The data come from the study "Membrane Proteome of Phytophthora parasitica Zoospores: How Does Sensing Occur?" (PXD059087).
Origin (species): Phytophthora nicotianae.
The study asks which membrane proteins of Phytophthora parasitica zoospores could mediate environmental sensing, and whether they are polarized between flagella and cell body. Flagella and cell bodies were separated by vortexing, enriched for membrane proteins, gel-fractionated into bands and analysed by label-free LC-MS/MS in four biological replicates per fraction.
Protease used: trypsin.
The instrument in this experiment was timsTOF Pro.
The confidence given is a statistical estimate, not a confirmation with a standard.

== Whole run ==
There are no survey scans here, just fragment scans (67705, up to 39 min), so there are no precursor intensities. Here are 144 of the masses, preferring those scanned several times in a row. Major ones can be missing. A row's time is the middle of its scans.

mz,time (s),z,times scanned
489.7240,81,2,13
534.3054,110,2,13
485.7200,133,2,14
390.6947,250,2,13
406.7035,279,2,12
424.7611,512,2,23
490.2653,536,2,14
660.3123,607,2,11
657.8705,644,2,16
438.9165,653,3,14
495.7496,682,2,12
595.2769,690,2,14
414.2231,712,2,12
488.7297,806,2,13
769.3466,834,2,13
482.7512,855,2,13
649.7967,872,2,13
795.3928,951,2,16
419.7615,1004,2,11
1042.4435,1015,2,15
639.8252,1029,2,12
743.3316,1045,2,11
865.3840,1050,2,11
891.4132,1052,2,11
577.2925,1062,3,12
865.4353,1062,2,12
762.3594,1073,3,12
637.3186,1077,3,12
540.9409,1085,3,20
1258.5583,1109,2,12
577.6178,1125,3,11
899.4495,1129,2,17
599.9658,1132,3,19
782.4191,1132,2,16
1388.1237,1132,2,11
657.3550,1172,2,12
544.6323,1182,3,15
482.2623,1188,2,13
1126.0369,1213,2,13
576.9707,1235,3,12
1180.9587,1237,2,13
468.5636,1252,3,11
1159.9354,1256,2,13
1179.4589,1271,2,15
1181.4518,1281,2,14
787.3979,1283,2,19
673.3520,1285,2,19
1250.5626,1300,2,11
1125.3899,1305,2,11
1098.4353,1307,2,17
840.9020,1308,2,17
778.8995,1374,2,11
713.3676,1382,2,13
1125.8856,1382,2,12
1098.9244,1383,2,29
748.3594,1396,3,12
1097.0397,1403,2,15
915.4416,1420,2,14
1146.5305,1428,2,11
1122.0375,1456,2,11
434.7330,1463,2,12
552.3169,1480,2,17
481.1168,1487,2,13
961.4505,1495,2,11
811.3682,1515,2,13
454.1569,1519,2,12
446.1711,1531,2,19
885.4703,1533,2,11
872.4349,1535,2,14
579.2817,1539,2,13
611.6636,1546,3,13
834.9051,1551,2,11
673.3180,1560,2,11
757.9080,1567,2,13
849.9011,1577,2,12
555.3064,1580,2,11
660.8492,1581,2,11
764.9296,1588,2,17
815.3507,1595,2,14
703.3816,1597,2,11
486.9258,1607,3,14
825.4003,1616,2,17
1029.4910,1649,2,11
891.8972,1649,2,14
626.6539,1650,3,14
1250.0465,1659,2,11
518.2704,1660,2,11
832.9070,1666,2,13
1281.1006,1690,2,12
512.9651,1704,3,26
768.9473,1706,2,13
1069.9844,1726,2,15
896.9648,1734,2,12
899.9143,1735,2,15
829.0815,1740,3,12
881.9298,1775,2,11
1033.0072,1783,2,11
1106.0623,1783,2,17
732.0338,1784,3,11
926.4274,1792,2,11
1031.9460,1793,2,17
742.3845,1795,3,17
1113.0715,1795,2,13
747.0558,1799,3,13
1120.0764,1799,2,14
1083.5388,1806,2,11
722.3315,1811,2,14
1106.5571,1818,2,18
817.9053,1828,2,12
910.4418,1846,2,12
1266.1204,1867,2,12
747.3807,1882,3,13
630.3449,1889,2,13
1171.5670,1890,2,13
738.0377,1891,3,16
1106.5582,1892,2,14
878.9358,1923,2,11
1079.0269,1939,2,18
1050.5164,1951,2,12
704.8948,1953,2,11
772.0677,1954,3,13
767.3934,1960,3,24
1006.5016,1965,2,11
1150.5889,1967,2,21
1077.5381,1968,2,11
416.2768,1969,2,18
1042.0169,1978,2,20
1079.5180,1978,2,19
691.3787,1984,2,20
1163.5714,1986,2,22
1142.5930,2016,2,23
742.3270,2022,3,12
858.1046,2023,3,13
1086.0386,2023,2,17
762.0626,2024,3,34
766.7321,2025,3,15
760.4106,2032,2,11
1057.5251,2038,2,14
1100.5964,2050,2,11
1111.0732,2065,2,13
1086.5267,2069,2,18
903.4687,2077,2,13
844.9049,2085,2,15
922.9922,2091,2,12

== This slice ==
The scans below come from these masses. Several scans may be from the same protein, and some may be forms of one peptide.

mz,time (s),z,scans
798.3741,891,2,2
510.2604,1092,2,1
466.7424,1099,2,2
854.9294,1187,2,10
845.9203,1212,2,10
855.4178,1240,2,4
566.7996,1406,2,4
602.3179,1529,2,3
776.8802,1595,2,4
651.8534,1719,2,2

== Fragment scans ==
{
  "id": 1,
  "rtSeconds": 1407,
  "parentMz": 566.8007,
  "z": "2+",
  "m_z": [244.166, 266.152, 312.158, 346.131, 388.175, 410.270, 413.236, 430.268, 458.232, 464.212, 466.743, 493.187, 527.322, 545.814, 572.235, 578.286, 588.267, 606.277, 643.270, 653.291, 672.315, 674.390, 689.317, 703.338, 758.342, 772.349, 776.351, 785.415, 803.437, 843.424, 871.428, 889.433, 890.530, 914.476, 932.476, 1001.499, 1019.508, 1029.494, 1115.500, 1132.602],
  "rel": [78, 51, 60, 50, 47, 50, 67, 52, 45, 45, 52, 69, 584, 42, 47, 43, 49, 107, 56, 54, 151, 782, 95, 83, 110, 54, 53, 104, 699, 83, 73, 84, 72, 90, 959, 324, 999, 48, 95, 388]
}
Top hit: LSEEFPSVPK 99%
Protein: Mitochondrial-processing peptidase subunit alpha-2 (AM587_10016990, W2IFE1)
Marked peaks: 1019.508 (y9), 932.476 (y8), 674.390 (y6), 803.437 (y7), 527.322 (y5), 1001.499 (y9-H2O), 606.277 (b5), 785.415 (y7-H2O), 914.476 (y8-H2O), 889.433 (b8), 703.338 (b6), 244.166 (y2), 871.428 (b8-H2O), 413.236 (y4-NH3), 312.158 (b3-H2O), 772.349 (b7-H2O), 430.268 (y4), 466.743 (y8^2+), 588.267 (b5-H2O), 458.232 (y8-NH3^2+), 578.286 (a5)

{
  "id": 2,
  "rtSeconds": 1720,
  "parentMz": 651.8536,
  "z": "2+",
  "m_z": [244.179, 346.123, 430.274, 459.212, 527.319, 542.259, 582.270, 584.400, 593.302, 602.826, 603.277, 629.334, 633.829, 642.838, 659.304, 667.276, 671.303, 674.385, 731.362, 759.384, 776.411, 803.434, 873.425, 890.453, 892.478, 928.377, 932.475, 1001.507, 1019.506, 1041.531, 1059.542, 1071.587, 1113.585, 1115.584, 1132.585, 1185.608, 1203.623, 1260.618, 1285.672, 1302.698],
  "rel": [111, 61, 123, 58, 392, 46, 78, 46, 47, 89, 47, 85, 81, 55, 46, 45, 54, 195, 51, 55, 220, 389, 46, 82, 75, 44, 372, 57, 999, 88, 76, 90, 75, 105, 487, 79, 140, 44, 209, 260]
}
Relative to scan 1, the neutral mass is about 170.11 Da heavier. Recurring here: that scan's y4, y5, y6, y7, y8 and y9. Moved by the same mass: scan 1's b6 to 873.425 (b8 here), b8 to 1059.542 (b10 here).
Top hit: VALSEEFPSVPK 99%
Protein: Mitochondrial-processing peptidase subunit alpha-2 (AM587_10016990, W2IFE1)
Marked peaks: 1019.506 (y9), 1132.585 (y10), 527.319 (y5), 803.434 (y7), 932.475 (y8), 1302.698 (prec), 674.385 (y6), 1203.623 (y11), 430.274 (y4), 1115.584 (y10-NH3), 1041.531 (b10-H2O), 1185.608 (y11-H2O), 1059.542 (b10), 346.123 (internal SEE), 459.212 (internal LSEE), 1001.507 (y9-H2O), 642.838 (prec-H2O^2+), 593.302 (y11-H2O^2+), 873.425 (b8)

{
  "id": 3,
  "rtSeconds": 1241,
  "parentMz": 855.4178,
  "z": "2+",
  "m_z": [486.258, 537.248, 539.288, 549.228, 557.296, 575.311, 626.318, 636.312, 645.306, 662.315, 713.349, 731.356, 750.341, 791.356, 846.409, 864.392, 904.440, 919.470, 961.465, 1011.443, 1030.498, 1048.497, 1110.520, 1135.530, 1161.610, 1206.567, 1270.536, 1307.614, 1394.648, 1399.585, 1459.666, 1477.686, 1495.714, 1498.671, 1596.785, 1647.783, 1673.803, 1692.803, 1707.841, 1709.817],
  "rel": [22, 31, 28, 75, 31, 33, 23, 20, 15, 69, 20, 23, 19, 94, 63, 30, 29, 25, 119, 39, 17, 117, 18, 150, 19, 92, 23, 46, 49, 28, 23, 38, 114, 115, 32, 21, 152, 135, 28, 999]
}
Top hit: LTTSTASSGLQ[+0.9840]LGSDDR 99%
Protein: Mitochondrial-processing peptidase subunit alpha-2 (AM587_10016990, W2IFE1)
Marked peaks: 1135.530 (y11), 961.465 (y9), 1048.497 (y10), 1495.714 (y15), 791.356 (y7), 1206.567 (y12), 549.228 (y5), 662.315 (y6), 846.409 (prec-H2O^2+), 1394.648 (y14), 1307.614 (y13), 1477.686 (y15-H2O), 575.311 (b6), 557.296 (b6-H2O), 904.440 (y8), 919.470 (b10), 731.356 (b8-H2O), 486.258 (b5-H2O), 1161.610 (b12), 1030.498 (b11-H2O), 645.306 (y13-H2O^2+)

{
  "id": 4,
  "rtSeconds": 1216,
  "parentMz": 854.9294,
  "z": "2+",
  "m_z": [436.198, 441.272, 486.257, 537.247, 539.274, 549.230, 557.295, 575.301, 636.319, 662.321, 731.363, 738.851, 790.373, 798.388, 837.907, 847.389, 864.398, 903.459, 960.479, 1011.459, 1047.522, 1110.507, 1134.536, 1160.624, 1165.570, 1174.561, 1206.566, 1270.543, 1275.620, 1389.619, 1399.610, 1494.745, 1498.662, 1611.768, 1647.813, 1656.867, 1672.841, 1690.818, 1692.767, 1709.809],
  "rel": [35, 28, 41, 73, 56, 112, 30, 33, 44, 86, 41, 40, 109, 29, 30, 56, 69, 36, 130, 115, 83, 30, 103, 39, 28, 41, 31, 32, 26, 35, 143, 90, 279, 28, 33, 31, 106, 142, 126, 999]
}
Against scan 3, the neutral mass is about 0.98 Da lighter. Recurring here: scan 3's b6, y5 and y6. Shifted by that mass: scan 3's b12 to 1160.624, y7 to 790.373, y8 to 903.459, y9 to 960.479, y11 to 1134.536.
Top hit: LTTSTASSGLQLGSDDR 90%
Protein: Mitochondrial-processing peptidase subunit alpha-2 (AM587_10016990, W2IFE1)
Marked peaks: 960.479 (y9), 549.230 (y5), 790.373 (y7), 1134.536 (y11), 662.321 (y6), 1047.522 (b11), 486.257 (b5-H2O), 731.363 (b8-H2O), 738.851 (y15-H2O^2+), 1160.624 (b12), 903.459 (y8), 575.301 (b6), 557.295 (b6-H2O), 798.388 (y16^2+)
Probably mixed in: LVVEC[+57.0215]VM[+15.9949]NNVTC[+57.0215]TR (2+, m/z 855.90): 436.198 (y3), 441.272 (b4), 537.247 (y4), 636.319 (y5), 1110.507 (y9), 1174.561 (b10), 1270.543 (y10), 1275.620 (b11), 1498.662 (y12)

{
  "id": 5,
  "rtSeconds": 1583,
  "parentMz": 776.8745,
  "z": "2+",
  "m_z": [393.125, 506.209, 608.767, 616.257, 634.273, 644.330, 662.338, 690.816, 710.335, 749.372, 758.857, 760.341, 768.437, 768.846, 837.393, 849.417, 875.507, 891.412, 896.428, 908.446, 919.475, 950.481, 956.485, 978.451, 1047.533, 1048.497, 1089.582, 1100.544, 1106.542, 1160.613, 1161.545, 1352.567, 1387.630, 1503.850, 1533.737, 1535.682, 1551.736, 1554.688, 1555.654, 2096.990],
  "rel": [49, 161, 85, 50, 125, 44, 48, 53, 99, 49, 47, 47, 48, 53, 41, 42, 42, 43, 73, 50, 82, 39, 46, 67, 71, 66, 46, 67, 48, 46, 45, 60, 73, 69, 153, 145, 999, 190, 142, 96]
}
Compared with scan 4, this peptide measures about 156.11 Da lighter. Shared peaks include that scan's b11 and b12. Shifted by that mass: that scan's y5 to 393.125 (y4 here), y6 to 506.209 (y5 here), y7 to 634.273 (y6 here).
Top hit: LTTSTASSGLQLGSDD 90%
Protein: Mitochondrial-processing peptidase subunit alpha-2 (AM587_10016990, W2IFE1)
Marked peaks: 506.209 (y5), 634.273 (y6), 919.475 (b10), 1047.533 (b11), 978.451 (y10), 616.257 (y6-H2O), 393.125 (y4), 749.372 (b8), 662.338 (b7), 1160.613 (b12), 644.330 (b7-H2O), 891.412 (y9)

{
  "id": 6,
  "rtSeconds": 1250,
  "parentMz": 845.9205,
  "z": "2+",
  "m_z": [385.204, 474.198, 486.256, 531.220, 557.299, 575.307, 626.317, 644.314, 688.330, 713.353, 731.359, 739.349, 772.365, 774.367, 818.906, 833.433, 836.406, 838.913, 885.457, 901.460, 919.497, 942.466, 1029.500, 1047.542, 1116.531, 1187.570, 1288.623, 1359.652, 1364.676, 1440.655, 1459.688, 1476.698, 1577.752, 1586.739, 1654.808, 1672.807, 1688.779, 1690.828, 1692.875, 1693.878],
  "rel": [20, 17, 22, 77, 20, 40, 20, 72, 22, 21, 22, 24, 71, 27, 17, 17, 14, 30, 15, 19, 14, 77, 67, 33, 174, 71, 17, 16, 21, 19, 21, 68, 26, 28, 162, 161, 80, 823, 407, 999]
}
Top hit: LTTSTASSGLQLGSD[-18.0106]DR 35%; else LTTSTASSGLQLGSDD[-18.0106]R 35%; else LTTSTASSGLQLGS[-18.0106]DDR 15%
Same sequence; the site is what is uncertain.
Protein: Mitochondrial-processing peptidase subunit alpha-2 (AM587_10016990, W2IFE1)
Marked peaks, taking the likeliest candidate: 1690.828 (prec), 1116.531 (y11), 942.466 (y9), 531.220 (y5), 644.314 (y6), 772.365 (y7), 1187.570 (y12), 1476.698 (y15), 1029.500 (y10), 575.307 (b6), 1047.542 (b11), 1577.752 (y16), 486.256 (b5-H2O), 688.330 (y14^2+), 731.359 (b8-H2O), 1459.688 (y15-NH3), 557.299 (b6-H2O), 901.460 (b10-H2O), 1288.623 (y13), 474.198 (y4), 885.457 (y8)

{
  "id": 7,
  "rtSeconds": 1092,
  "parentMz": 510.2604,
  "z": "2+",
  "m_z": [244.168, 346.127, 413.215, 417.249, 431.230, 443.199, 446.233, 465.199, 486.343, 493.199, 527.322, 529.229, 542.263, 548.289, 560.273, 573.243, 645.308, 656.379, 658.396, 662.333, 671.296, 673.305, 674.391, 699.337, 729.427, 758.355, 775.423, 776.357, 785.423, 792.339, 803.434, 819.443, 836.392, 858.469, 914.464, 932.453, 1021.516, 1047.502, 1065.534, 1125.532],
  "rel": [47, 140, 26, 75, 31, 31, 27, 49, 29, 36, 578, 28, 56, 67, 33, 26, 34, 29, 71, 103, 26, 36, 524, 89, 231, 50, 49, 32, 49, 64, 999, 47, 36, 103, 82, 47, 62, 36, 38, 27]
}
Compared with scan 1, this peptide measures about 113.08 Da lighter. Shared peaks include scan 1's y2, y5, y6 and y7. Shifted by that mass: that scan's b5 to 493.199 (b4 here), b8 to 776.357 (b7 here).
Top hit: SEEFPSVPK 98%
Protein: Mitochondrial-processing peptidase subunit alpha-2 (AM587_10016990, W2IFE1)
Marked peaks: 803.434 (y7), 527.322 (y5), 674.391 (y6), 346.127 (b3), 914.464 (y8-H2O), 465.199 (a4), 785.423 (y7-H2O), 244.168 (y2), 493.199 (b4), 776.357 (b7), 431.230 (internal FPSV), 656.379 (y6-H2O)

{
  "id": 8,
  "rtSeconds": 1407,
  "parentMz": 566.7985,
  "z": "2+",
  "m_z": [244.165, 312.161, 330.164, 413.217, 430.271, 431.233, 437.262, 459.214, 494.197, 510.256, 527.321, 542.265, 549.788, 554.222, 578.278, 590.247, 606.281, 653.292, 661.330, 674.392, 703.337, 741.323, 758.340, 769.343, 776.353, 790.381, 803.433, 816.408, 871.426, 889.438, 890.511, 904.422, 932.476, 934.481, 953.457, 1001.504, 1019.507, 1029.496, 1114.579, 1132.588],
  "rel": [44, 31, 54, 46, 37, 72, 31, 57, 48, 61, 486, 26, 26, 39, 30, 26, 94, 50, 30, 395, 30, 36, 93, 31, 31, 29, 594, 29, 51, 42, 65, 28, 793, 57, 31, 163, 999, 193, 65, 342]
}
Same precursor as scan 1 and at about the same time. The peaks in common include that scan's b8, y2, y4, y5, y6, y7, y8 and y9.
Top hit: LSEEFPSVPK 99%
Protein: Mitochondrial-processing peptidase subunit alpha-2 (AM587_10016990, W2IFE1)
Marked peaks: 1019.507 (y9), 932.476 (y8), 803.433 (y7), 527.321 (y5), 674.392 (y6), 1132.588 (prec), 1001.504 (y9-H2O), 606.281 (b5), 431.233 (internal FPSV), 510.256 (y9^2+), 459.214 (b4), 330.164 (b3), 871.426 (b8-H2O), 244.165 (y2), 889.438 (b8), 430.271 (y4), 312.161 (b3-H2O), 703.337 (b6)

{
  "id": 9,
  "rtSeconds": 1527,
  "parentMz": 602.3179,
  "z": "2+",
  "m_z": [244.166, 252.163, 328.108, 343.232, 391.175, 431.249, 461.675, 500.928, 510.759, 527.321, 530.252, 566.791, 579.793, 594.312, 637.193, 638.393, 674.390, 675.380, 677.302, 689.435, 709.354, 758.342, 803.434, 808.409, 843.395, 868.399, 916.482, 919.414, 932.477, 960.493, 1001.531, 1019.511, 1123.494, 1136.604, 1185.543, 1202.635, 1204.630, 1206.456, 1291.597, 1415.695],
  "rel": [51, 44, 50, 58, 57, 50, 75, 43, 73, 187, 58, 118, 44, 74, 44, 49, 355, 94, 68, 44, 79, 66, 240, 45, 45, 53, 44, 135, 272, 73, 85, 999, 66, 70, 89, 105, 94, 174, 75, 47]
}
Compared with scan 1, the neutral mass is about 71.03 Da heavier. Recurring here: scan 1's y2, y5, y6, y7, y8 and y9.
Top hit: ALSEEFPSVPK 99%
Protein: Mitochondrial-processing peptidase subunit alpha-2 (AM587_10016990, W2IFE1)
Marked peaks: 1019.511 (y9), 674.390 (y6), 932.477 (y8), 803.434 (y7), 527.321 (y5), 566.791 (y10^2+), 343.232 (y3), 530.252 (b5), 244.166 (y2), 843.395 (b8-H2O)

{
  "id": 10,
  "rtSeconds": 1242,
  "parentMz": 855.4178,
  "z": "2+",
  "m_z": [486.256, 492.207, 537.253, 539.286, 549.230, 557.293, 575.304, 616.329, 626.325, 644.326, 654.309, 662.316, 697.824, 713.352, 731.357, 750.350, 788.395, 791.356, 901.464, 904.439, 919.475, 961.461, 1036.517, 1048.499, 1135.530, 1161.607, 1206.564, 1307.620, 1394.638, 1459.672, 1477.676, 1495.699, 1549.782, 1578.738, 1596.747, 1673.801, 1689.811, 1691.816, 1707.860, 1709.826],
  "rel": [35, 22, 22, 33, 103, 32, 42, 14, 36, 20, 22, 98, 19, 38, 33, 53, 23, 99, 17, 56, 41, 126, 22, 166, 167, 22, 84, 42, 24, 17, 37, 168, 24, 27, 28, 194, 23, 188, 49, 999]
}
The same precursor as scan 3 and at about the same time. Shared peaks include that scan's y7, y8, y9, y11, y12, y13, y14 and y15.
Top hit: LTTSTASSGLQ[+0.9840]LGSDDR 99%
Protein: Mitochondrial-processing peptidase subunit alpha-2 (AM587_10016990, W2IFE1)
Marked peaks: 1709.826 (prec), 1495.699 (y15), 1135.530 (y11), 961.461 (y9), 549.230 (y5), 791.356 (y7), 662.316 (y6), 1206.564 (y12), 904.439 (y8), 1307.620 (y13), 575.304 (b6), 919.475 (b10), 1477.676 (y15-H2O), 486.256 (b5-H2O), 731.357 (b8-H2O), 557.293 (b6-H2O), 1596.747 (y16), 1578.738 (y16-H2O), 1394.638 (y14), 654.309 (y13^2+), 492.207 (y4), 1161.607 (b12), 644.326 (b7-H2O), 697.824 (y14^2+), 901.464 (b10-H2O)

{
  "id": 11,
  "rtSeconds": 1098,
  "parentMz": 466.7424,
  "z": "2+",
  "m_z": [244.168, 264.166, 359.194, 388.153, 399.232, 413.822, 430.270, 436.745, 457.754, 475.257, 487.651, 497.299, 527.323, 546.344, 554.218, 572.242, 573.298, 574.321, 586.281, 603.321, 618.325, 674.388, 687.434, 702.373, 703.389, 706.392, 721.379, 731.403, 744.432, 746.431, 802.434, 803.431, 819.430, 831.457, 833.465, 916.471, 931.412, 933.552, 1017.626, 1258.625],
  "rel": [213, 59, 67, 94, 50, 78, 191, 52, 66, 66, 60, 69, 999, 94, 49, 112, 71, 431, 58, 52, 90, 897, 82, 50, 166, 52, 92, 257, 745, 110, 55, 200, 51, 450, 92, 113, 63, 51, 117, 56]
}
Against scan 7, the neutral mass is about 87.04 Da lighter. Shared peaks include that scan's y2, y5, y6 and y7.
Top hit: EEFPSVPK 99%
Protein: Mitochondrial-processing peptidase subunit alpha-2 (AM587_10016990, W2IFE1)
Marked peaks: 527.323 (y5), 674.388 (y6), 244.168 (y2), 803.431 (y7), 430.270 (y4), 572.242 (b5-H2O), 388.153 (b3-H2O), 264.166 (y5^2+)

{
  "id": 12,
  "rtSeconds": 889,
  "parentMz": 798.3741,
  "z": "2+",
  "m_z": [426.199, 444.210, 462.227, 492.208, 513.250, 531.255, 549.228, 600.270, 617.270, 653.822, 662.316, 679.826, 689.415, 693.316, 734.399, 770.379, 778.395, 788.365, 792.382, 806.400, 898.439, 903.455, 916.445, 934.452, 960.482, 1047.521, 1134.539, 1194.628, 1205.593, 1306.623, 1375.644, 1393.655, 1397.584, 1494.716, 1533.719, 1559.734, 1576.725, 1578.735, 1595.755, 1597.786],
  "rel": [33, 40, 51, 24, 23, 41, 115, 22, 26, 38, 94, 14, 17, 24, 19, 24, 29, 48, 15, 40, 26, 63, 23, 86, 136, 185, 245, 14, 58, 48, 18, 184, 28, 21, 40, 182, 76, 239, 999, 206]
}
Relative to scan 4, this peptide measures about 113.11 Da lighter. Shared peaks include that scan's y5, y6, y8, y9 and y11. Shifted by that mass: scan 4's b12 to 1047.521 (b11 here).
Top hit: TTSTASSGLQLGSDDR 90%
Protein: Mitochondrial-processing peptidase subunit alpha-2 (AM587_10016990, W2IFE1)
Marked peaks: 1595.755 (prec), 1134.539 (y11), 1047.521 (b11), 1393.655 (y14), 960.482 (y9), 549.228 (y5), 662.316 (y6), 934.452 (b10), 903.455 (y8), 1205.593 (y12), 462.227 (b5), 788.365 (b9-H2O), 1306.623 (b14), 531.255 (b6-H2O), 444.210 (b5-H2O), 806.400 (b9), 653.822 (y13^2+), 778.395 (a9), 693.316 (b8), 492.208 (y4), 916.445 (b10-H2O), 1494.716 (y15), 1375.644 (y14-H2O)

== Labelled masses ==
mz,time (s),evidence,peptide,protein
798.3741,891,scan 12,TTSTASSGLQLGSDDR,Mitochondrial-processing peptidase subunit alpha-2 (W2IFE1)
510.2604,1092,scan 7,SEEFPSVPK,Mitochondrial-processing peptidase subunit alpha-2 (W2IFE1)
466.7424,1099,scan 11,EEFPSVPK,Mitochondrial-processing peptidase subunit alpha-2 (W2IFE1)
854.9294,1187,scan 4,LTTSTASSGLQLGSDDR,Mitochondrial-processing peptidase subunit alpha-2 (W2IFE1)
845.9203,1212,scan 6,LTTSTASSGLQLGSD[-18.0106]DR (site uncertain),Mitochondrial-processing peptidase subunit alpha-2 (W2IFE1)
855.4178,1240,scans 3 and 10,LTTSTASSGLQ[+0.9840]LGSDDR,Mitochondrial-processing peptidase subunit alpha-2 (W2IFE1)
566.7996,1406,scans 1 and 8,LSEEFPSVPK,Mitochondrial-processing peptidase subunit alpha-2 (W2IFE1)
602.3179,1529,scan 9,ALSEEFPSVPK,Mitochondrial-processing peptidase subunit alpha-2 (W2IFE1)
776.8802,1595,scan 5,LTTSTASSGLQLGSDD,Mitochondrial-processing peptidase subunit alpha-2 (W2IFE1)
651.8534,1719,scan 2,VALSEEFPSVPK,Mitochondrial-processing peptidase subunit alpha-2 (W2IFE1)

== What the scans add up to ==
- Scans 1, 2, 3, 4, 5, 6, 7, 8, 9, 10, 11 and 12: 8 peptides of Mitochondrial-processing peptidase subunit alpha-2 (AM587_10016990, W2IFE1). These scans cover residues 27-38 and 49-65 of its 447 residues.